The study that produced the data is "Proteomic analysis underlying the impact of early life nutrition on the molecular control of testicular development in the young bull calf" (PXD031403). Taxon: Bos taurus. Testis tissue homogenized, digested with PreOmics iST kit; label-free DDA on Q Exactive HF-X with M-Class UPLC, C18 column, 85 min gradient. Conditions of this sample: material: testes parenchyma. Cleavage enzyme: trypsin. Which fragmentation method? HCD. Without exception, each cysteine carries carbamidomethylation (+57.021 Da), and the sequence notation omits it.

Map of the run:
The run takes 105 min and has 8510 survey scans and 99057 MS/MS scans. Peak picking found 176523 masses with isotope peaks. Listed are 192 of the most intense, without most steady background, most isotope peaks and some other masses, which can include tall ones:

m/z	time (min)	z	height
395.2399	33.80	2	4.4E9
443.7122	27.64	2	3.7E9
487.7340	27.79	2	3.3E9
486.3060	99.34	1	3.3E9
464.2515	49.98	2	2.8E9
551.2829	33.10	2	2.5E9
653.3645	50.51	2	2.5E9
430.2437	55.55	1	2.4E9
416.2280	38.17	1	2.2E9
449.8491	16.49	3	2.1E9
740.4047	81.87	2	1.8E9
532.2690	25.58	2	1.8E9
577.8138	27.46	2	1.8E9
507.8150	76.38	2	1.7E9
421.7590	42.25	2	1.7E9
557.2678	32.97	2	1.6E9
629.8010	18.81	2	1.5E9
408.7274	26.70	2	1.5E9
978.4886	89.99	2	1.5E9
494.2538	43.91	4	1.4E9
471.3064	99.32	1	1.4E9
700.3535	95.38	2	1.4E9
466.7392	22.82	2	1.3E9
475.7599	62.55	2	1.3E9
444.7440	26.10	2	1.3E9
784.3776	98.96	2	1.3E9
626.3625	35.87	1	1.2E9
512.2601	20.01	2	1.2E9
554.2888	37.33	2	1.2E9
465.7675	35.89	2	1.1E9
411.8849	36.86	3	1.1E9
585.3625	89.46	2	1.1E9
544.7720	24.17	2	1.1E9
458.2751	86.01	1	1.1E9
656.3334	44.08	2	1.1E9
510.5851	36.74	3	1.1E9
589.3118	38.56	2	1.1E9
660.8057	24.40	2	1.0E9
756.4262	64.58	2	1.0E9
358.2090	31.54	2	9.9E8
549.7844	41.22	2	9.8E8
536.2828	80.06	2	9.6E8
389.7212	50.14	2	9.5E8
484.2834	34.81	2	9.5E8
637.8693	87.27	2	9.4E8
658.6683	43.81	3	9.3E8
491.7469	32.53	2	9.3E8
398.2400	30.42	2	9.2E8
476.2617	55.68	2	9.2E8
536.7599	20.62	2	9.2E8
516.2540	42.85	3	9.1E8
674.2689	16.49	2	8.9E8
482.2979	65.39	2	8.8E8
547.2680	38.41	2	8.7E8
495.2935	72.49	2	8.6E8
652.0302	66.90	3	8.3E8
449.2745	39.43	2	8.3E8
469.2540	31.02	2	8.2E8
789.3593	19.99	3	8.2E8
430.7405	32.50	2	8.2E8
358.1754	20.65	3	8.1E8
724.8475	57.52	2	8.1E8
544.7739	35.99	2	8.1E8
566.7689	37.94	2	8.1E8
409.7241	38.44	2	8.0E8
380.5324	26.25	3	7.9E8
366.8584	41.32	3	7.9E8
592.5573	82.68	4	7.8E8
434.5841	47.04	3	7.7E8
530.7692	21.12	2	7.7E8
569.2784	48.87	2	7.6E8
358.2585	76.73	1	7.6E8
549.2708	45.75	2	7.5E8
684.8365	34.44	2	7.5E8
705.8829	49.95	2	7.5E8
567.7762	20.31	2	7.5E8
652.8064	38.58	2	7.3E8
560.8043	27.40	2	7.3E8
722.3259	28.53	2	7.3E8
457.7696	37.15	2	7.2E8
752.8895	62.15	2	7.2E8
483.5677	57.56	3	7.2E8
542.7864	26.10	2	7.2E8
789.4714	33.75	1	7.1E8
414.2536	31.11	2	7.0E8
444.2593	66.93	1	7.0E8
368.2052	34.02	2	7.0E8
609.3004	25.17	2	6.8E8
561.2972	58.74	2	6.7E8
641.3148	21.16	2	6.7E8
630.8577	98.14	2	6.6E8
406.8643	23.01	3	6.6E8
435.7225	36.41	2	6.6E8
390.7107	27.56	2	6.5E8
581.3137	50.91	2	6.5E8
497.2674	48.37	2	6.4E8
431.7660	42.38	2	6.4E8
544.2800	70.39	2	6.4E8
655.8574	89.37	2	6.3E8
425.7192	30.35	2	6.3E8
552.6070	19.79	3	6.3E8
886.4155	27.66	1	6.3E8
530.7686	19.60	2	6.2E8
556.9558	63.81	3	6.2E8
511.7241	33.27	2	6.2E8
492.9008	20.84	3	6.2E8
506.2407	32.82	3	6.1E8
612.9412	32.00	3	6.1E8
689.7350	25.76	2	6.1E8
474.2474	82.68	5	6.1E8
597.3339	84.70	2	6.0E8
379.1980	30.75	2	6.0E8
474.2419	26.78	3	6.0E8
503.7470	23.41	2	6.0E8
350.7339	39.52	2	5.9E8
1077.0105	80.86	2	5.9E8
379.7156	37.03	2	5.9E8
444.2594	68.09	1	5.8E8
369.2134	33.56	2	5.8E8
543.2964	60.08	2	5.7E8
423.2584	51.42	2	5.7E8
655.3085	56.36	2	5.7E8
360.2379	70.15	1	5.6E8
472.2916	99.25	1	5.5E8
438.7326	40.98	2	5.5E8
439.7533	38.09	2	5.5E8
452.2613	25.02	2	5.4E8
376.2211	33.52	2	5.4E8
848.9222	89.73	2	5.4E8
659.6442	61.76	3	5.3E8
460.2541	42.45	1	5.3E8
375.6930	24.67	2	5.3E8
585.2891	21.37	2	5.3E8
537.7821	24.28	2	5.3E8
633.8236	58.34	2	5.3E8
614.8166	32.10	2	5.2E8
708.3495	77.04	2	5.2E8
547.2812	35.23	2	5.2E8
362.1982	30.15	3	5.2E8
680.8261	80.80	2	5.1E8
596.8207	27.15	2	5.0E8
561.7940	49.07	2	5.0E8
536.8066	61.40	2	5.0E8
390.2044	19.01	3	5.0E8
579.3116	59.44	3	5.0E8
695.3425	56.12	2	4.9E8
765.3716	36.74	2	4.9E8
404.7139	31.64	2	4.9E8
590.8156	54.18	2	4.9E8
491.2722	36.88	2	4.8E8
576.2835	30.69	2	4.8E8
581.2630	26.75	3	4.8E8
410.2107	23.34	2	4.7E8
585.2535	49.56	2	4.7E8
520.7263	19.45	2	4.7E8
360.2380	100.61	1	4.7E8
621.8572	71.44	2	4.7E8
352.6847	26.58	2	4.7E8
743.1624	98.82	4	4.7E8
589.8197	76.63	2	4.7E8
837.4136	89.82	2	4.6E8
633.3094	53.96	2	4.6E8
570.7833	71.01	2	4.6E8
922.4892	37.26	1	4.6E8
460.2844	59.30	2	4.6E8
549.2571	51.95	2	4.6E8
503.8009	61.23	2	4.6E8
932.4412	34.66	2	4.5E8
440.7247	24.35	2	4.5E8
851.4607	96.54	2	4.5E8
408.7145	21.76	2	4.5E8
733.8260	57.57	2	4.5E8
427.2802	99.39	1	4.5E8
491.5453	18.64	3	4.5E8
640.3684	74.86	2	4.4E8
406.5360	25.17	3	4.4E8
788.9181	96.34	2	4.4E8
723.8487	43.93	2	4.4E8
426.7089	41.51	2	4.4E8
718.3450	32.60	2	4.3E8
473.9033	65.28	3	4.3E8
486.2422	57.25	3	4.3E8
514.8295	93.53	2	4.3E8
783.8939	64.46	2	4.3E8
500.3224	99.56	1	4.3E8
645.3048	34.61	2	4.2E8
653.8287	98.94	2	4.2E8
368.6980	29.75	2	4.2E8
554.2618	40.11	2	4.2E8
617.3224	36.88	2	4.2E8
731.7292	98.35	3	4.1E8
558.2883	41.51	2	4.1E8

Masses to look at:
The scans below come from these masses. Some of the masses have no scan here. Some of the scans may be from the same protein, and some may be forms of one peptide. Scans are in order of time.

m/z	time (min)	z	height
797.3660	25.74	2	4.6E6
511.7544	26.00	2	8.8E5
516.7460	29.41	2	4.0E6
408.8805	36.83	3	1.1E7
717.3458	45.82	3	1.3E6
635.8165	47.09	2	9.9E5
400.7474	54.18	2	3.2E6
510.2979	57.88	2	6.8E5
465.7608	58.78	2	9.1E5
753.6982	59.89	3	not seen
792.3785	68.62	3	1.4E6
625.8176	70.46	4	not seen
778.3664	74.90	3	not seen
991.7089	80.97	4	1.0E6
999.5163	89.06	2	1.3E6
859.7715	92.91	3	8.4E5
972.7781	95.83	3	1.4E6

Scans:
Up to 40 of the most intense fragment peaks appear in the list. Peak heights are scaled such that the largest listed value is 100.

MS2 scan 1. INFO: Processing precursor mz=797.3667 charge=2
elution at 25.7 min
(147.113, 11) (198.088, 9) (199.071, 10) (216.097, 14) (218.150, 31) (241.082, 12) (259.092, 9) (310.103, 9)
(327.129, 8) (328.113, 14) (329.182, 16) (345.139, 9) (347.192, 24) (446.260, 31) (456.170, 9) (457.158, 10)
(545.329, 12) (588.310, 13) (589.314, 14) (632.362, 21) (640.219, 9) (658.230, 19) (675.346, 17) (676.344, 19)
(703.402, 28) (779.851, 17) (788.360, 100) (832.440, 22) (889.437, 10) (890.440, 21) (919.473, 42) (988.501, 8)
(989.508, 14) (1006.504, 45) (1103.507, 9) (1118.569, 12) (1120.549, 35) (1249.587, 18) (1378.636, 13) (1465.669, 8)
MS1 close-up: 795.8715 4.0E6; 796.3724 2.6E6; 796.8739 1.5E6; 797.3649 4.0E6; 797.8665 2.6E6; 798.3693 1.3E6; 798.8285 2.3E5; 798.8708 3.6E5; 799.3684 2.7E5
Peptide call: QSEENSSEASVVEAK (prob. 0.99)
Source protein: Nesprin-2 (SYNE2, F1MF78)
Interpreted peaks:
(147.113, 11)[y(1)] (198.088, 9)[b(2)-H2O] (199.071, 10)[b(2)-NH3] (216.097, 14)[b(2)] (218.150, 31)[y(2)] (241.082, 12)[int EE-H2O] (259.092, 9)[int EE] (310.103, 9)[n/a]
(327.129, 8)[b(3)-H2O] (328.113, 14)[b(3)-NH3] (329.182, 16)[y(3)-H2O] (345.139, 9)[b(3)] (347.192, 24)[y(3)] (446.260, 31)[y(4)] (456.170, 9)[b(4)-H2O] (457.158, 10)[b(4)-NH3]
(545.329, 12)[y(5)] (588.310, 13)[n/a] (589.314, 14)[n/a] (632.362, 21)[y(6)] (640.219, 9)[n/a] (658.230, 19)[b(6)-NH3] (675.346, 17)[n/a] (676.344, 19)[n/a]
(703.402, 28)[y(7)] (779.851, 17)[n/a] (788.360, 100)[parent-H2O 2+] (832.440, 22)[y(8)] (889.437, 10)[n/a] (890.440, 21)[n/a] (919.473, 42)[y(9)] (988.501, 8)[y(10)-H2O]
(989.508, 14)[n/a] (1006.504, 45)[y(10)] (1103.507, 9)[n/a] (1118.569, 12)[n/a] (1120.549, 35)[y(11)] (1249.587, 18)[y(12)] (1378.636, 13)[y(13)] (1465.669, 8)[y(14)]

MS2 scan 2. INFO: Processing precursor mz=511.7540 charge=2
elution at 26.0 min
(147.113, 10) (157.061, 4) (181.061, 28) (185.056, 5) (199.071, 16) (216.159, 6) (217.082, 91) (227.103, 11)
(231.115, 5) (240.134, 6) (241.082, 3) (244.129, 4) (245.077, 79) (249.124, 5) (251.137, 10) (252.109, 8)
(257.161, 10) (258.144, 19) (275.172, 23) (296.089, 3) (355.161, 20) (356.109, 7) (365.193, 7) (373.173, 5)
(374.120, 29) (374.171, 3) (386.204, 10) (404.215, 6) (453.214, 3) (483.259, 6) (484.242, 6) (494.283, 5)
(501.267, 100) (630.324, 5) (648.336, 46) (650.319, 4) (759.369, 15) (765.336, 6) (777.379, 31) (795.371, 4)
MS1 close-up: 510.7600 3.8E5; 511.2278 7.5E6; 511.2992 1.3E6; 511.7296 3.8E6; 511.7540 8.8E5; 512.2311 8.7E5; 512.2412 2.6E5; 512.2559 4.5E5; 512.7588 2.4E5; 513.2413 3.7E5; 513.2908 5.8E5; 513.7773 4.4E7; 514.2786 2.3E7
Peptide call: VQM[+15.9949]MLQEK (prob. 0.85) / VQM[+15.9949]MLEQK (prob. 0.15)
The order of two neighbouring residues is in doubt.
Source protein: Nesprin-2 (SYNE2, F1MF78)
Interpreted peaks (best match):
(147.113, 10)[y(1)] (157.061, 4)[n/a] (181.061, 28)[n/a] (185.056, 5)[n/a] (199.071, 16)[n/a] (216.159, 6)[n/a] (217.082, 91)[n/a] (227.103, 11)[n/a]
(231.115, 5)[n/a] (240.134, 6)[n/a] (241.082, 3)[n/a] (244.129, 4)[n/a] (245.077, 79)[n/a] (249.124, 5)[n/a] (251.137, 10)[n/a] (252.109, 8)[n/a]
(257.161, 10)[n/a] (258.144, 19)[y(2)-H2O] (275.172, 23)[n/a] (296.089, 3)[n/a] (355.161, 20)[n/a] (356.109, 7)[n/a] (365.193, 7)[n/a] (373.173, 5)[n/a]
(374.120, 29)[n/a] (374.171, 3)[n/a] (386.204, 10)[y(3)-H2O] (404.215, 6)[y(3)] (453.214, 3)[y(7)-H2O 2+] (483.259, 6)[n/a] (484.242, 6)[n/a] (494.283, 5)[n/a]
(501.267, 100)[n/a] (630.324, 5)[y(5)-H2O] (648.336, 46)[y(5)] (650.319, 4)[n/a] (759.369, 15)[n/a] (765.336, 6)[n/a] (777.379, 31)[n/a] (795.371, 4)[y(6)]

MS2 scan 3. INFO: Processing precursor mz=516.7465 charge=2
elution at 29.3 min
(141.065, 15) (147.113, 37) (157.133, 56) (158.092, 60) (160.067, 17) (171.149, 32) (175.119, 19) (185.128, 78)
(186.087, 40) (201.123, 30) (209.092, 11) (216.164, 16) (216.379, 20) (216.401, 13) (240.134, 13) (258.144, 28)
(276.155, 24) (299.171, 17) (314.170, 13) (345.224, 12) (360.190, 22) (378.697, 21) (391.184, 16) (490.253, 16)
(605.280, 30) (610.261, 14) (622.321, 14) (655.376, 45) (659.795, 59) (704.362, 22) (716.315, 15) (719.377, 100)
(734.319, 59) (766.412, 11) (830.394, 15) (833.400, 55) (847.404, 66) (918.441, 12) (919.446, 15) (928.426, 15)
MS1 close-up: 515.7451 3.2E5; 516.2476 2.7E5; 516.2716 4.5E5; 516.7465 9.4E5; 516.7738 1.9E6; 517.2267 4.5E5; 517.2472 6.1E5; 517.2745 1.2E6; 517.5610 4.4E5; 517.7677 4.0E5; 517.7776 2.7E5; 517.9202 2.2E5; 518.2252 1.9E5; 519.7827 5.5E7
Peptide call: NALEDVDEK (prob. 0.99)
Source protein: Nesprin-2 (SYNE2, F1MF78)
Interpreted peaks:
(141.065, 15)[n/a] (147.113, 37)[y(1)] (157.133, 56)[n/a] (158.092, 60)[a(2)] (160.067, 17)[n/a] (171.149, 32)[n/a] (175.119, 19)[n/a] (185.128, 78)[n/a]
(186.087, 40)[b(2)] (201.123, 30)[n/a] (209.092, 11)[n/a] (216.164, 16)[n/a] (216.379, 20)[n/a] (216.401, 13)[n/a] (240.134, 13)[n/a] (258.144, 28)[y(2)-H2O]
(276.155, 24)[y(2)] (299.171, 17)[b(3)] (314.170, 13)[int ALE] (345.224, 12)[n/a] (360.190, 22)[n/a] (378.697, 21)[n/a] (391.184, 16)[y(3)] (490.253, 16)[y(4)]
(605.280, 30)[y(5)] (610.261, 14)[n/a] (622.321, 14)[n/a] (655.376, 45)[n/a] (659.795, 59)[n/a] (704.362, 22)[n/a] (716.315, 15)[y(6)-H2O] (719.377, 100)[n/a]
(734.319, 59)[y(6)] (766.412, 11)[n/a] (830.394, 15)[n/a] (833.400, 55)[n/a] (847.404, 66)[y(7)] (918.441, 12)[y(8)] (919.446, 15)[n/a] (928.426, 15)[n/a]

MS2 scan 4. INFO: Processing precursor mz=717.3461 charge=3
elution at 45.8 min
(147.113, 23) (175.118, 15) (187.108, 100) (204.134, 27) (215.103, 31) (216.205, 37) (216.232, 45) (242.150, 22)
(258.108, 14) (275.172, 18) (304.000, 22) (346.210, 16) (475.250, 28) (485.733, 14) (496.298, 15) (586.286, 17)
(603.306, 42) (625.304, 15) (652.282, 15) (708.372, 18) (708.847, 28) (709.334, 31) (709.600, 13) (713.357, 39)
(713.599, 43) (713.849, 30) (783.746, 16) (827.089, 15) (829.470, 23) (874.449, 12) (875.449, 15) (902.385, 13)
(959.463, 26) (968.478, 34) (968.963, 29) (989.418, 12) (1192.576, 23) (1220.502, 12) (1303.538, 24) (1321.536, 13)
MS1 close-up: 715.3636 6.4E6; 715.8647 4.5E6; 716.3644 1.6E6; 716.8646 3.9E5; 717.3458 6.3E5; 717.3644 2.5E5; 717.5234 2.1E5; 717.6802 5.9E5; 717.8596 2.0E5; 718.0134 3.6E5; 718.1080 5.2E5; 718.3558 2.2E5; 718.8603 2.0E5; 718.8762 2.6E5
Peptide call: DVEEDRASSSSGTIIQEAAGK (prob. 0.99)
Source protein: Nesprin-2 (SYNE2, F1MF78)
Interpreted peaks:
(147.113, 23)[y(1)] (175.118, 15)[n/a] (187.108, 100)[a(2)] (204.134, 27)[y(2)] (215.103, 31)[b(2)] (216.205, 37)[n/a] (216.232, 45)[n/a] (242.150, 22)[int IQ]
(258.108, 14)[int QE] (275.172, 18)[y(3)] (304.000, 22)[n/a] (346.210, 16)[y(4)] (475.250, 28)[y(5)] (485.733, 14)[n/a] (496.298, 15)[n/a] (586.286, 17)[y(6)-NH3]
(603.306, 42)[y(6)] (625.304, 15)[n/a] (652.282, 15)[b(13)-H2O 2+] (708.372, 18)[n/a] (708.847, 28)[n/a] (709.334, 31)[n/a] (709.600, 13)[n/a] (713.357, 39)[n/a]
(713.599, 43)[n/a] (713.849, 30)[n/a] (783.746, 16)[n/a] (827.089, 15)[n/a] (829.470, 23)[y(8)] (874.449, 12)[n/a] (875.449, 15)[n/a] (902.385, 13)[b(8)]
(959.463, 26)[y(19)-H2O 2+] (968.478, 34)[y(19) 2+] (968.963, 29)[n/a] (989.418, 12)[b(9)] (1192.576, 23)[n/a] (1220.502, 12)[b(12)] (1303.538, 24)[b(13)-H2O] (1321.536, 13)[b(13)]

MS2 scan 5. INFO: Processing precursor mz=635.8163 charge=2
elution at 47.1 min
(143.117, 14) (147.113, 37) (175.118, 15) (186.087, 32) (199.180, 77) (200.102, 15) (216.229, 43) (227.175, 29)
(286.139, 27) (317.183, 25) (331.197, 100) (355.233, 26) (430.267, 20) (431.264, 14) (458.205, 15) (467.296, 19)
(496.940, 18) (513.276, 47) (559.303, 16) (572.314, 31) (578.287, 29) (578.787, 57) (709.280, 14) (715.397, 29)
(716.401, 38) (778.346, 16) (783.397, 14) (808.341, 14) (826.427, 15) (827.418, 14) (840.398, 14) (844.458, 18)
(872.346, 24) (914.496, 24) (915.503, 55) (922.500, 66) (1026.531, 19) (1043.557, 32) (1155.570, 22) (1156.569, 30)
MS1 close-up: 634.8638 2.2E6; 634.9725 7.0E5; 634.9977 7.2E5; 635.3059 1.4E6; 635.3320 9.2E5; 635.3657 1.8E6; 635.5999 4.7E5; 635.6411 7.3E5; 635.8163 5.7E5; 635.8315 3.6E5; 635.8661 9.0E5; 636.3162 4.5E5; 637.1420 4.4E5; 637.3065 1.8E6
Peptide call: LLEHGWEQMK (prob. 0.90)
Source protein: Nesprin-2 (SYNE2, F1MF78)
Interpreted peaks:
(143.117, 14)[n/a] (147.113, 37)[y(1)] (175.118, 15)[n/a] (186.087, 32)[n/a] (199.180, 77)[a(2)] (200.102, 15)[n/a] (216.229, 43)[n/a] (227.175, 29)[b(2)]
(286.139, 27)[n/a] (317.183, 25)[n/a] (331.197, 100)[n/a] (355.233, 26)[n/a] (430.267, 20)[n/a] (431.264, 14)[n/a] (458.205, 15)[y(7) 2+] (467.296, 19)[n/a]
(496.940, 18)[n/a] (513.276, 47)[n/a] (559.303, 16)[n/a] (572.314, 31)[n/a] (578.287, 29)[n/a] (578.787, 57)[n/a] (709.280, 14)[n/a] (715.397, 29)[n/a]
(716.401, 38)[n/a] (778.346, 16)[y(6)] (783.397, 14)[n/a] (808.341, 14)[n/a] (826.427, 15)[n/a] (827.418, 14)[n/a] (840.398, 14)[n/a] (844.458, 18)[n/a]
(872.346, 24)[n/a] (914.496, 24)[n/a] (915.503, 55)[n/a] (922.500, 66)[n/a] (1026.531, 19)[n/a] (1043.557, 32)[n/a] (1155.570, 22)[n/a] (1156.569, 30)[n/a]
Likely interfering peptide: LLQAQGVEVPSK [z=2] - 331.20 [y(3)], 355.23 [b(3)], 430.27 [y(4)], 715.40 [y(7)], 914.50 [y(9)]

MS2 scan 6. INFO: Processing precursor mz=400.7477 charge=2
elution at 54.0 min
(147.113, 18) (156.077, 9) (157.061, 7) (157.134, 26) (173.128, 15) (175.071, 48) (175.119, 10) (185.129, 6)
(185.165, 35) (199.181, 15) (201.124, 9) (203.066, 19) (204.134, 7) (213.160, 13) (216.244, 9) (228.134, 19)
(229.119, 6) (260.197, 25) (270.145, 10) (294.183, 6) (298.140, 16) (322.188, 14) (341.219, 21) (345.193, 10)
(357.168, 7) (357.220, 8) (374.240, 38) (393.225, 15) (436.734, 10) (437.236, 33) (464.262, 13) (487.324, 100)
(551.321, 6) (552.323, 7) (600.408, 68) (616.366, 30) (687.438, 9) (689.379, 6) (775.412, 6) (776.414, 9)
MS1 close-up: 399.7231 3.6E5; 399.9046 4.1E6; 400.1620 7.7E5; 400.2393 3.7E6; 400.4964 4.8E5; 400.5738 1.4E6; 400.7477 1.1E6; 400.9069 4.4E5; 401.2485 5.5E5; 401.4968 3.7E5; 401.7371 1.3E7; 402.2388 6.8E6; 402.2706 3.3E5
Peptide call: ALDLQIK (prob. 0.35) / ALLENIK (prob. 0.30) / LAIQDLK (prob. 0.05)
More than one peptide fits the precursor and some of the fragments.
Source protein: Nesprin-2 (SYNE2, F1MF78), if the peptide is right
Interpreted peaks (best match):
(147.113, 18)[y(1)] (156.077, 9)[n/a] (157.061, 7)[n/a] (157.134, 26)[a(2)] (173.128, 15)[n/a] (175.071, 48)[n/a] (175.119, 10)[n/a] (185.129, 6)[b(2)]
(185.165, 35)[n/a] (199.181, 15)[n/a] (201.124, 9)[n/a] (203.066, 19)[n/a] (204.134, 7)[n/a] (213.160, 13)[n/a] (216.244, 9)[n/a] (228.134, 19)[n/a]
(229.119, 6)[n/a] (260.197, 25)[y(2)] (270.145, 10)[n/a] (294.183, 6)[n/a] (298.140, 16)[n/a] (322.188, 14)[n/a] (341.219, 21)[n/a] (345.193, 10)[n/a]
(357.168, 7)[n/a] (357.220, 8)[n/a] (374.240, 38)[n/a] (393.225, 15)[n/a] (436.734, 10)[n/a] (437.236, 33)[n/a] (464.262, 13)[n/a] (487.324, 100)[n/a]
(551.321, 6)[n/a] (552.323, 7)[n/a] (600.408, 68)[n/a] (616.366, 30)[y(5)] (687.438, 9)[n/a] (689.379, 6)[n/a] (775.412, 6)[n/a] (776.414, 9)[n/a]

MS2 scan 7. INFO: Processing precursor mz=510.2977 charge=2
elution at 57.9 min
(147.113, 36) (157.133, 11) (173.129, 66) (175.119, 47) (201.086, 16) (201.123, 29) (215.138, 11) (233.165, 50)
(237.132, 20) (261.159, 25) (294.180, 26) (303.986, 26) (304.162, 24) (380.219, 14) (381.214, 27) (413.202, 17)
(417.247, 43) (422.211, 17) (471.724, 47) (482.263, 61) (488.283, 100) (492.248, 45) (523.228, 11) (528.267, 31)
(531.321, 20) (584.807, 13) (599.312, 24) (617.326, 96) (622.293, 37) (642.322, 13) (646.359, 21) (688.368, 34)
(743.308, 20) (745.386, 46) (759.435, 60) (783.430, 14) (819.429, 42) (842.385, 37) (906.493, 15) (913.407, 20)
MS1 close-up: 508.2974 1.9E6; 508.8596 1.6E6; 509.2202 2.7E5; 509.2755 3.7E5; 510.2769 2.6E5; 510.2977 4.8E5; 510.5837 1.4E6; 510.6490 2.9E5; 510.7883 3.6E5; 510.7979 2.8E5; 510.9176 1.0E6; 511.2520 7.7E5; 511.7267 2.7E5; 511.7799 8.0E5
Peptide call: LFLDDRLK (prob. 0.99)
Source protein: Nesprin-2 (SYNE2, F1MF78)
Interpreted peaks:
(147.113, 36)[y(1)] (157.133, 11)[n/a] (173.129, 66)[n/a] (175.119, 47)[n/a] (201.086, 16)[n/a] (201.123, 29)[n/a] (215.138, 11)[n/a] (233.165, 50)[a(2)]
(237.132, 20)[n/a] (261.159, 25)[b(2)] (294.180, 26)[n/a] (303.986, 26)[n/a] (304.162, 24)[n/a] (380.219, 14)[y(6) 2+] (381.214, 27)[n/a] (413.202, 17)[n/a]
(417.247, 43)[n/a] (422.211, 17)[n/a] (471.724, 47)[n/a] (482.263, 61)[n/a] (488.283, 100)[n/a] (492.248, 45)[n/a] (523.228, 11)[n/a] (528.267, 31)[n/a]
(531.321, 20)[y(4)] (584.807, 13)[n/a] (599.312, 24)[n/a] (617.326, 96)[n/a] (622.293, 37)[n/a] (642.322, 13)[n/a] (646.359, 21)[y(5)] (688.368, 34)[n/a]
(743.308, 20)[n/a] (745.386, 46)[n/a] (759.435, 60)[y(6)] (783.430, 14)[n/a] (819.429, 42)[n/a] (842.385, 37)[n/a] (906.493, 15)[y(7)] (913.407, 20)[n/a]
Likely interfering peptide: VGGHAAEYGAEALER [z=3] - 175.12 [y(1)], 304.16 [y(2)], 417.25 [y(3)], 422.21 [b(5)], 488.28 [y(4)], 617.33 [y(5)], 622.29 [b(7)], 745.39 [y(7)]

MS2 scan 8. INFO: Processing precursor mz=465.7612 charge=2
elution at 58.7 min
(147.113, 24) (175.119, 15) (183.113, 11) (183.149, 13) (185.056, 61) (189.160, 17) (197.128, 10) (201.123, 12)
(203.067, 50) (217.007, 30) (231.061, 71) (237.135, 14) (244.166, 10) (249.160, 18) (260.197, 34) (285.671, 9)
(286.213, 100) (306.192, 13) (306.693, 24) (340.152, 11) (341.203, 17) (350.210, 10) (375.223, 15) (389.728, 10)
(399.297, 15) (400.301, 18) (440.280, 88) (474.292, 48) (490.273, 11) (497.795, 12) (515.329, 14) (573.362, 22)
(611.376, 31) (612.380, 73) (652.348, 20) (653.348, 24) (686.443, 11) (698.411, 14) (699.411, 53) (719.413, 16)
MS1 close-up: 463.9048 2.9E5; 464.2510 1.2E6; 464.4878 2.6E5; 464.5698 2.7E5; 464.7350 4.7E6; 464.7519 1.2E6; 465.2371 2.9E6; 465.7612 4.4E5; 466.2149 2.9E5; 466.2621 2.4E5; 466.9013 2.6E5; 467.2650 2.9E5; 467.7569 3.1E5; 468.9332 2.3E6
Peptide call: EDLVVDLK (prob. 0.99)
Source protein: Nesprin-2 (SYNE2, F1MF78)
Interpreted peaks:
(147.113, 24)[y(1)] (175.119, 15)[n/a] (183.113, 11)[n/a] (183.149, 13)[n/a] (185.056, 61)[n/a] (189.160, 17)[n/a] (197.128, 10)[n/a] (201.123, 12)[n/a]
(203.067, 50)[n/a] (217.007, 30)[n/a] (231.061, 71)[n/a] (237.135, 14)[n/a] (244.166, 10)[n/a] (249.160, 18)[n/a] (260.197, 34)[y(2)] (285.671, 9)[n/a]
(286.213, 100)[n/a] (306.192, 13)[n/a] (306.693, 24)[n/a] (340.152, 11)[b(3)-H2O] (341.203, 17)[n/a] (350.210, 10)[n/a] (375.223, 15)[y(3)] (389.728, 10)[n/a]
(399.297, 15)[n/a] (400.301, 18)[n/a] (440.280, 88)[n/a] (474.292, 48)[y(4)] (490.273, 11)[n/a] (497.795, 12)[n/a] (515.329, 14)[n/a] (573.362, 22)[y(5)]
(611.376, 31)[n/a] (612.380, 73)[n/a] (652.348, 20)[n/a] (653.348, 24)[n/a] (686.443, 11)[y(6)] (698.411, 14)[n/a] (699.411, 53)[n/a] (719.413, 16)[n/a]

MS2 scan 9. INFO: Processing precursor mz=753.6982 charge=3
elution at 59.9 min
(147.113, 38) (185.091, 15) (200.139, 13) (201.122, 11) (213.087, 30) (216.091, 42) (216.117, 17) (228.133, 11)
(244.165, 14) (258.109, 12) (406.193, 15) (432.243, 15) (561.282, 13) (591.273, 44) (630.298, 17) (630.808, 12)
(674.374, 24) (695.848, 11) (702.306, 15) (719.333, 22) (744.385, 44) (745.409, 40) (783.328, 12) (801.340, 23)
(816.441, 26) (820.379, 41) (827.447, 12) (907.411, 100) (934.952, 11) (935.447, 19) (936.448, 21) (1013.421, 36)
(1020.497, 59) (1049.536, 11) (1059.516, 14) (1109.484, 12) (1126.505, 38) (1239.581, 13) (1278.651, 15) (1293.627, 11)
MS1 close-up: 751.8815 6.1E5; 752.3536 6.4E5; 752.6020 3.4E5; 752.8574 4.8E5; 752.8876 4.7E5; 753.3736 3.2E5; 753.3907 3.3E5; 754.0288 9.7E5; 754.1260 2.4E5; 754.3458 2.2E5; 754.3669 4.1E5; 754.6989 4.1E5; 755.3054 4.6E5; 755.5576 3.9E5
Peptide call: TSSPQNDAPDLILSTQGQSGDK (prob. 0.90)
Source protein: Nesprin-2 (SYNE2, F1MF78)
Interpreted peaks:
(147.113, 38)[y(1)] (185.091, 15)[int SP] (200.139, 13)[n/a] (201.122, 11)[int LS] (213.087, 30)[int PD] (216.091, 42)[n/a] (216.117, 17)[n/a] (228.133, 11)[n/a]
(244.165, 14)[n/a] (258.109, 12)[b(3)-H2O] (406.193, 15)[y(4)] (432.243, 15)[n/a] (561.282, 13)[n/a] (591.273, 44)[y(6)] (630.298, 17)[n/a] (630.808, 12)[n/a]
(674.374, 24)[n/a] (695.848, 11)[n/a] (702.306, 15)[y(7)-NH3] (719.333, 22)[y(7)] (744.385, 44)[n/a] (745.409, 40)[n/a] (783.328, 12)[b(8)-H2O] (801.340, 23)[b(8)]
(816.441, 26)[n/a] (820.379, 41)[y(8)] (827.447, 12)[n/a] (907.411, 100)[y(9)] (934.952, 11)[y(18)-H2O 2+] (935.447, 19)[y(18)-NH3 2+] (936.448, 21)[n/a] (1013.421, 36)[b(10)]
(1020.497, 59)[y(10)] (1049.536, 11)[n/a] (1059.516, 14)[n/a] (1109.484, 12)[b(11)-NH3] (1126.505, 38)[b(11)] (1239.581, 13)[b(12)] (1278.651, 15)[n/a] (1293.627, 11)[n/a]

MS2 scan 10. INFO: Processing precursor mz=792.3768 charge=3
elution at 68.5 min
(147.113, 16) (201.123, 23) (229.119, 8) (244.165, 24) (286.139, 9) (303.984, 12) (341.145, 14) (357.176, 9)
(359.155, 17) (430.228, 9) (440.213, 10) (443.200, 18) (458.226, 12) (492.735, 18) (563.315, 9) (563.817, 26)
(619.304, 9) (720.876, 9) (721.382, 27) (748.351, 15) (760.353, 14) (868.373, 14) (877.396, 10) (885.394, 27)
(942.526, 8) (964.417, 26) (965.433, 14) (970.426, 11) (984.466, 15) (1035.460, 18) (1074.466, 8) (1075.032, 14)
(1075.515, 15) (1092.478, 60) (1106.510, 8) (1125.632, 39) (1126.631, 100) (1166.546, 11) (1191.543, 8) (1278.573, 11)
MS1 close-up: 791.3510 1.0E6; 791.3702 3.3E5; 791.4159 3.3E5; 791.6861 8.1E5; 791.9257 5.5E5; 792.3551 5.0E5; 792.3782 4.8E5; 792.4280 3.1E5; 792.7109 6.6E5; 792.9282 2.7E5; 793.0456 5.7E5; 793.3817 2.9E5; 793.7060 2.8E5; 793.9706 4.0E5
Peptide call: QQELEQEVLSVGASEENTGAEK (prob. 0.99)
Source protein: Nesprin-2 (SYNE2, F1MF78)
Interpreted peaks:
(147.113, 16)[y(1)] (201.123, 23)[n/a] (229.119, 8)[n/a] (244.165, 24)[n/a] (286.139, 9)[n/a] (303.984, 12)[n/a] (341.145, 14)[n/a] (357.176, 9)[int QEV]
(359.155, 17)[int TGAE] (430.228, 9)[n/a] (440.213, 10)[n/a] (443.200, 18)[n/a] (458.226, 12)[n/a] (492.735, 18)[n/a] (563.315, 9)[n/a] (563.817, 26)[n/a]
(619.304, 9)[y(6)] (720.876, 9)[n/a] (721.382, 27)[n/a] (748.351, 15)[y(7)] (760.353, 14)[n/a] (868.373, 14)[b(7)-NH3] (877.396, 10)[y(8)] (885.394, 27)[b(7)]
(942.526, 8)[n/a] (964.417, 26)[y(9)] (965.433, 14)[n/a] (970.426, 11)[n/a] (984.466, 15)[b(8)] (1035.460, 18)[y(10)] (1074.466, 8)[y(11)-H2O] (1075.032, 14)[n/a]
(1075.515, 15)[n/a] (1092.478, 60)[y(11)] (1106.510, 8)[n/a] (1125.632, 39)[n/a] (1126.631, 100)[n/a] (1166.546, 11)[b(10)-H2O] (1191.543, 8)[y(12)] (1278.573, 11)[y(13)]

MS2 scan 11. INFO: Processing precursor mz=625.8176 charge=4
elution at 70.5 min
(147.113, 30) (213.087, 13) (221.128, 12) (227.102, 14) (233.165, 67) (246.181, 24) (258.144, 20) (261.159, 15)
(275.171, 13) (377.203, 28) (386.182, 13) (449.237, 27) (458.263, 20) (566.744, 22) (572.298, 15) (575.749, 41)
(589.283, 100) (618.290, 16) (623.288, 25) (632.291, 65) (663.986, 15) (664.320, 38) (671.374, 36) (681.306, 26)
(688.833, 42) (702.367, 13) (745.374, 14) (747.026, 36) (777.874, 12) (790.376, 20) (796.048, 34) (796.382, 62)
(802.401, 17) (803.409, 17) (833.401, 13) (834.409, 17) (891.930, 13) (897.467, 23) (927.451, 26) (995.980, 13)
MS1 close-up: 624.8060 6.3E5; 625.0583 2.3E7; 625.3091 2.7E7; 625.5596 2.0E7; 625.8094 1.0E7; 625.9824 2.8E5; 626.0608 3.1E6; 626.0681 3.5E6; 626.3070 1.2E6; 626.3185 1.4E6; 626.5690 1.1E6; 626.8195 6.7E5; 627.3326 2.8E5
Peptide call: EFDHIQHNELLLNPEVNPDVK (prob. 0.99)
Source protein: Nesprin-2 (SYNE2, F1MF78)
Interpreted peaks:
(147.113, 30)[y(1)] (213.087, 13)[n/a] (221.128, 12)[n/a] (227.102, 14)[n/a] (233.165, 67)[n/a] (246.181, 24)[y(2)] (258.144, 20)[n/a] (261.159, 15)[n/a]
(275.171, 13)[n/a] (377.203, 28)[n/a] (386.182, 13)[n/a] (449.237, 27)[y(8) 2+] (458.263, 20)[y(4)] (566.744, 22)[b(9)-H2O 2+] (572.298, 15)[y(5)] (575.749, 41)[b(9) 2+]
(589.283, 100)[n/a] (618.290, 16)[n/a] (623.288, 25)[b(10)-H2O 2+] (632.291, 65)[b(10) 2+] (663.986, 15)[n/a] (664.320, 38)[n/a] (671.374, 36)[y(6)] (681.306, 26)[n/a]
(688.833, 42)[b(11) 2+] (702.367, 13)[n/a] (745.374, 14)[b(12) 2+] (747.026, 36)[n/a] (777.874, 12)[n/a] (790.376, 20)[n/a] (796.048, 34)[n/a] (796.382, 62)[n/a]
(802.401, 17)[b(13) 2+] (803.409, 17)[n/a] (833.401, 13)[n/a] (834.409, 17)[n/a] (891.930, 13)[n/a] (897.467, 23)[y(8)] (927.451, 26)[n/a] (995.980, 13)[n/a]

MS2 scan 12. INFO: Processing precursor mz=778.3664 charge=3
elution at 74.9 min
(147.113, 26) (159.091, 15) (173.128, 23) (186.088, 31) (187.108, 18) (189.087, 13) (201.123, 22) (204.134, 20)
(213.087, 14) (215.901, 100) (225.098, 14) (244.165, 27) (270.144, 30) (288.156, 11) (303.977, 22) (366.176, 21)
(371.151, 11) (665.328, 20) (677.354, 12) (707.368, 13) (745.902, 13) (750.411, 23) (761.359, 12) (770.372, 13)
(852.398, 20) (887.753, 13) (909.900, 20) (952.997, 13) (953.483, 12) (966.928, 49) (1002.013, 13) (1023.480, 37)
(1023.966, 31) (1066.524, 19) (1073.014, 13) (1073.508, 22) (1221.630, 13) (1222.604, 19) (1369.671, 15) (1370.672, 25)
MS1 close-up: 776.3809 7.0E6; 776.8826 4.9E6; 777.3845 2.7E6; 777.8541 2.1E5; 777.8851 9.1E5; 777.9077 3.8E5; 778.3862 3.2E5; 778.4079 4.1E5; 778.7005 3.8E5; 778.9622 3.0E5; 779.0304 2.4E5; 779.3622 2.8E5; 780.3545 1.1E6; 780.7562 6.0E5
Peptide call: TSVLNDAYENMTRYNEAVSR (prob. 0.90)
Source protein: Nesprin-2 (SYNE2, F1MF78)
Interpreted peaks:
(147.113, 26)[n/a] (159.091, 15)[n/a] (173.128, 23)[n/a] (186.088, 31)[n/a] (187.108, 18)[n/a] (189.087, 13)[b(2)] (201.123, 22)[n/a] (204.134, 20)[n/a]
(213.087, 14)[n/a] (215.901, 100)[n/a] (225.098, 14)[n/a] (244.165, 27)[n/a] (270.144, 30)[b(3)-H2O] (288.156, 11)[b(3)] (303.977, 22)[n/a] (366.176, 21)[n/a]
(371.151, 11)[n/a] (665.328, 20)[n/a] (677.354, 12)[n/a] (707.368, 13)[n/a] (745.902, 13)[n/a] (750.411, 23)[n/a] (761.359, 12)[n/a] (770.372, 13)[n/a]
(852.398, 20)[y(14) 2+] (887.753, 13)[n/a] (909.900, 20)[y(15) 2+] (952.997, 13)[n/a] (953.483, 12)[n/a] (966.928, 49)[y(16) 2+] (1002.013, 13)[n/a] (1023.480, 37)[y(17) 2+]
(1023.966, 31)[n/a] (1066.524, 19)[n/a] (1073.014, 13)[y(18) 2+] (1073.508, 22)[y(18) 2+ iso1] (1221.630, 13)[n/a] (1222.604, 19)[n/a] (1369.671, 15)[n/a] (1370.672, 25)[n/a]

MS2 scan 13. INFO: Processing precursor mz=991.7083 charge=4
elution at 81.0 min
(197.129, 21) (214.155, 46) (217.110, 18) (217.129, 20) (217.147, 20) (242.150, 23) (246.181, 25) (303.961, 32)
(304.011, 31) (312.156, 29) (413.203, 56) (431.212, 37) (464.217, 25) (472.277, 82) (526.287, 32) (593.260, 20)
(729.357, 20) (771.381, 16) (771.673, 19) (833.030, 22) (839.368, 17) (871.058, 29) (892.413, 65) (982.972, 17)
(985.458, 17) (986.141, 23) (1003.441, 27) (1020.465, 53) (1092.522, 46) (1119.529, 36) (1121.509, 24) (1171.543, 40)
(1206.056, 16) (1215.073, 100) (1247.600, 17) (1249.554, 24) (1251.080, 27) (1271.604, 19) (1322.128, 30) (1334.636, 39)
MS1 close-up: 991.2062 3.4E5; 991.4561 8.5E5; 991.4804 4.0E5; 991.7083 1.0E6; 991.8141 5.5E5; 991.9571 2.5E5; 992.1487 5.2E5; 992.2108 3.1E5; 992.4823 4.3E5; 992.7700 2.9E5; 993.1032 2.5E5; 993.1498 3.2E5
Peptide call: QILNNYPAEFSHEHM[+15.9949]STDQAANLSQVQGEIEGMEK selected as M+2 (prob. 0.40) / QILNNYP[+15.9949]AEFSHEHMSTDQAANLSQVQGEIEGMEK selected as M+2 (prob. 0.15)
Localization is not certain.
Source protein: Nesprin-2 (SYNE2, F1MF78), if the peptide is right
Interpreted peaks (best match):
(197.129, 21)[n/a] (214.155, 46)[a(2)] (217.110, 18)[n/a] (217.129, 20)[n/a] (217.147, 20)[n/a] (242.150, 23)[b(2)] (246.181, 25)[n/a] (303.961, 32)[n/a]
(304.011, 31)[n/a] (312.156, 29)[n/a] (413.203, 56)[n/a] (431.212, 37)[n/a] (464.217, 25)[y(4)] (472.277, 82)[n/a] (526.287, 32)[n/a] (593.260, 20)[y(5)]
(729.357, 20)[b(6)-NH3] (771.381, 16)[n/a] (771.673, 19)[n/a] (833.030, 22)[n/a] (839.368, 17)[n/a] (871.058, 29)[n/a] (892.413, 65)[y(8)] (982.972, 17)[n/a]
(985.458, 17)[n/a] (986.141, 23)[n/a] (1003.441, 27)[y(9)-NH3] (1020.465, 53)[y(9)] (1092.522, 46)[n/a] (1119.529, 36)[y(10)] (1121.509, 24)[n/a] (1171.543, 40)[n/a]
(1206.056, 16)[n/a] (1215.073, 100)[n/a] (1247.600, 17)[y(11)] (1249.554, 24)[b(22)-NH3 2+] (1251.080, 27)[n/a] (1271.604, 19)[n/a] (1322.128, 30)[n/a] (1334.636, 39)[y(12)]

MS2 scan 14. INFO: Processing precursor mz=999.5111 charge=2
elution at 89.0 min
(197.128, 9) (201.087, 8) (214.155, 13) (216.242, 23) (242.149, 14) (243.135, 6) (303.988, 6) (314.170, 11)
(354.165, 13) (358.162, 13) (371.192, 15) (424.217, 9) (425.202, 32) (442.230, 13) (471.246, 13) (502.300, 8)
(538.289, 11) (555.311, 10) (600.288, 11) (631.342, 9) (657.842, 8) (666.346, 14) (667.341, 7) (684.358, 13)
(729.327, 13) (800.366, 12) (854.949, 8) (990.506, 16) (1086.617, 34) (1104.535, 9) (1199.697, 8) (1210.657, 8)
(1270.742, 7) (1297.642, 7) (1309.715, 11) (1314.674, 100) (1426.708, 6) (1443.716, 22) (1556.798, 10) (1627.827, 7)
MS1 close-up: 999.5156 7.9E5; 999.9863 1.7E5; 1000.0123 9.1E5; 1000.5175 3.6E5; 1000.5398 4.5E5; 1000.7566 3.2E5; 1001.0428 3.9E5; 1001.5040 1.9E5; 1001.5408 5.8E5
Peptide call: QLEALEPLNMEVENQIK (prob. 0.99)
Source protein: Nesprin-2 (SYNE2, F1MF78)
Interpreted peaks:
(197.128, 9)[n/a] (201.087, 8)[int EA] (214.155, 13)[a(2)] (216.242, 23)[n/a] (242.149, 14)[b(2)] (243.135, 6)[int LE] (303.988, 6)[n/a] (314.170, 11)[int LEA]
(354.165, 13)[b(3)-NH3] (358.162, 13)[int EVE] (371.192, 15)[b(3)] (424.217, 9)[b(4)-H2O] (425.202, 32)[b(4)-NH3] (442.230, 13)[b(4)] (471.246, 13)[n/a] (502.300, 8)[y(4)]
(538.289, 11)[b(5)-NH3] (555.311, 10)[b(5)] (600.288, 11)[n/a] (631.342, 9)[y(5)] (657.842, 8)[y(11) 2+] (666.346, 14)[b(6)-H2O] (667.341, 7)[n/a] (684.358, 13)[b(6)]
(729.327, 13)[n/a] (800.366, 12)[n/a] (854.949, 8)[n/a] (990.506, 16)[n/a] (1086.617, 34)[n/a] (1104.535, 9)[y(9)] (1199.697, 8)[n/a] (1210.657, 8)[n/a]
(1270.742, 7)[n/a] (1297.642, 7)[y(11)-NH3] (1309.715, 11)[n/a] (1314.674, 100)[y(11)] (1426.708, 6)[n/a] (1443.716, 22)[y(12)] (1556.798, 10)[y(13)] (1627.827, 7)[y(14)]

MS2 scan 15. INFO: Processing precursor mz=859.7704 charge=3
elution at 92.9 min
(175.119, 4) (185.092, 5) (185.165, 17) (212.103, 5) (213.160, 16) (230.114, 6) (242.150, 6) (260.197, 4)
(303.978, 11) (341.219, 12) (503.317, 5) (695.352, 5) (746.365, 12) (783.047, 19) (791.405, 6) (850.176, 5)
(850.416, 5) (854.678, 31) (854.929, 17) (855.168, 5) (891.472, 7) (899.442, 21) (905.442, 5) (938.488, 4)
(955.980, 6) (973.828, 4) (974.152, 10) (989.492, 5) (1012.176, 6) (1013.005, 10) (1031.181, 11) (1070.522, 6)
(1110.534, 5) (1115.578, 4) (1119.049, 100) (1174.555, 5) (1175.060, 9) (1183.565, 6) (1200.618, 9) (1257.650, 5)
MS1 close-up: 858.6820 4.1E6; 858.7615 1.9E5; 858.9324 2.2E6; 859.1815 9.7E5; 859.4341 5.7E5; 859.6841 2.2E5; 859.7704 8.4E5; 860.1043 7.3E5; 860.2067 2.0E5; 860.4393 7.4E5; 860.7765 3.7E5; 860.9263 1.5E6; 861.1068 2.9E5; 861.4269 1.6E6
Peptide call: VLQPDNLSEFESVVTERPQFSR (prob. 0.90)
Source protein: Nesprin-2 (SYNE2, F1MF78)
Interpreted peaks:
(175.119, 4)[y(1)] (185.092, 5)[n/a] (185.165, 17)[a(2)] (212.103, 5)[n/a] (213.160, 16)[b(2)] (230.114, 6)[n/a] (242.150, 6)[int LQ] (260.197, 4)[n/a]
(303.978, 11)[n/a] (341.219, 12)[b(3)] (503.317, 5)[n/a] (695.352, 5)[n/a] (746.365, 12)[y(19) 3+] (783.047, 19)[n/a] (791.405, 6)[y(13) 2+] (850.176, 5)[n/a]
(850.416, 5)[n/a] (854.678, 31)[n/a] (854.929, 17)[n/a] (855.168, 5)[n/a] (891.472, 7)[n/a] (899.442, 21)[y(15) 2+] (905.442, 5)[n/a] (938.488, 4)[n/a]
(955.980, 6)[y(16) 2+] (973.828, 4)[n/a] (974.152, 10)[n/a] (989.492, 5)[n/a] (1012.176, 6)[n/a] (1013.005, 10)[y(17) 2+] (1031.181, 11)[n/a] (1070.522, 6)[y(18) 2+]
(1110.534, 5)[y(19)-NH3 2+] (1115.578, 4)[n/a] (1119.049, 100)[y(19) 2+] (1174.555, 5)[y(20)-NH3 2+] (1175.060, 9)[y(20)-NH3 2+ iso1] (1183.565, 6)[n/a] (1200.618, 9)[n/a] (1257.650, 5)[n/a]

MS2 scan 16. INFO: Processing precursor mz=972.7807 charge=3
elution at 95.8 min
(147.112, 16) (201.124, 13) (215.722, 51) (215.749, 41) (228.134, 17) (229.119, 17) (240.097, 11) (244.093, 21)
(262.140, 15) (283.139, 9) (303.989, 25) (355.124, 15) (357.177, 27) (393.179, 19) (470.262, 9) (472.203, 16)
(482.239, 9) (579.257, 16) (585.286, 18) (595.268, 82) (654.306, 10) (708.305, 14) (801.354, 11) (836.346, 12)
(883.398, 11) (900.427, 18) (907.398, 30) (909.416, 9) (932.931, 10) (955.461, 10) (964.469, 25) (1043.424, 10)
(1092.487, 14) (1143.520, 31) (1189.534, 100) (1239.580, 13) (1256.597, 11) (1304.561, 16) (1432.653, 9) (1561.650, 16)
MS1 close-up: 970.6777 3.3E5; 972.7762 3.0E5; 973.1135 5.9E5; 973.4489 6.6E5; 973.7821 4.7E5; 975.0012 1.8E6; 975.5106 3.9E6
Peptide call: LNELDSEVQDIVEQDPGQAQEWMDK (prob. 0.99)
Source protein: Nesprin-2 (SYNE2, F1MF78)
Interpreted peaks:
(147.112, 16)[y(1)] (201.124, 13)[int LD-CO] (215.722, 51)[n/a] (215.749, 41)[n/a] (228.134, 17)[b(2)] (229.119, 17)[int LD] (240.097, 11)[n/a] (244.093, 21)[int NE]
(262.140, 15)[y(2)] (283.139, 9)[int PGQ] (303.989, 25)[n/a] (355.124, 15)[n/a] (357.177, 27)[b(3)] (393.179, 19)[y(3)] (470.262, 9)[b(4)] (472.203, 16)[int NELD]
(482.239, 9)[int PGQAQ] (579.257, 16)[y(4)] (585.286, 18)[b(5)] (595.268, 82)[y(10) 2+] (654.306, 10)[b(6)-H2O] (708.305, 14)[y(5)] (801.354, 11)[b(7)] (836.346, 12)[y(6)]
(883.398, 11)[b(8)-NH3] (900.427, 18)[b(8)] (907.398, 30)[y(7)] (909.416, 9)[n/a] (932.931, 10)[n/a] (955.461, 10)[n/a] (964.469, 25)[n/a] (1043.424, 10)[n/a]
(1092.487, 14)[y(9)] (1143.520, 31)[b(10)] (1189.534, 100)[y(10)] (1239.580, 13)[b(11)-NH3] (1256.597, 11)[b(11)] (1304.561, 16)[y(11)] (1432.653, 9)[n/a] (1561.650, 16)[y(13)]

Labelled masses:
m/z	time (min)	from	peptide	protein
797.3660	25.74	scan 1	QSEENSSEASVVEAK	SYNE2
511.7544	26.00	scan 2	VQM[+15.9949]MLQEK	SYNE2
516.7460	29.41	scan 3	NALEDVDEK	SYNE2
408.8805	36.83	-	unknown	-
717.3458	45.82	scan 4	DVEEDRASSSSGTIIQEAAGK	SYNE2
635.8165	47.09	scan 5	LLEHGWEQMK	SYNE2
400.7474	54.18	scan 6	ALDLQIK (only a guess)	SYNE2, if the peptide is right
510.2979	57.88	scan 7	LFLDDRLK	SYNE2
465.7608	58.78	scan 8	EDLVVDLK	SYNE2
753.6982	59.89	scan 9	TSSPQNDAPDLILSTQGQSGDK	SYNE2
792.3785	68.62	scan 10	QQELEQEVLSVGASEENTGAEK	SYNE2
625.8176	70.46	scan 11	EFDHIQHNELLLNPEVNPDVK	SYNE2
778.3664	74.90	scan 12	TSVLNDAYENMTRYNEAVSR	SYNE2
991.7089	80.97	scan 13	QILNNYPAEFSHEHM[+15.9949]STDQAANLSQVQGEIEGMEK selected as M+2 (only a guess)	SYNE2, if the peptide is right
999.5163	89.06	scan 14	QLEALEPLNMEVENQIK	SYNE2
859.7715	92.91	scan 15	VLQPDNLSEFESVVTERPQFSR	SYNE2
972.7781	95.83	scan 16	LNELDSEVQDIVEQDPGQAQEWMDK	SYNE2

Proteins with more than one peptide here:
- Scans 1, 2, 3, 4, 5, 7, 8, 9, 10, 11, 12, 14, 15 and 16: 14 peptides of Nesprin-2 (SYNE2, F1MF78). These scans cover residues 2608-2617, 2718-2734, 2917-2924, 2964-2984, 3222-3236, 3255-3274, 3673-3681, 3741-3765, 4061-4068, 4082-4103, 4156-4176, 4336-4343, 4362-4383 and 4435-4456 of its 6920 residues. Scans 6 and 13 may belong here too.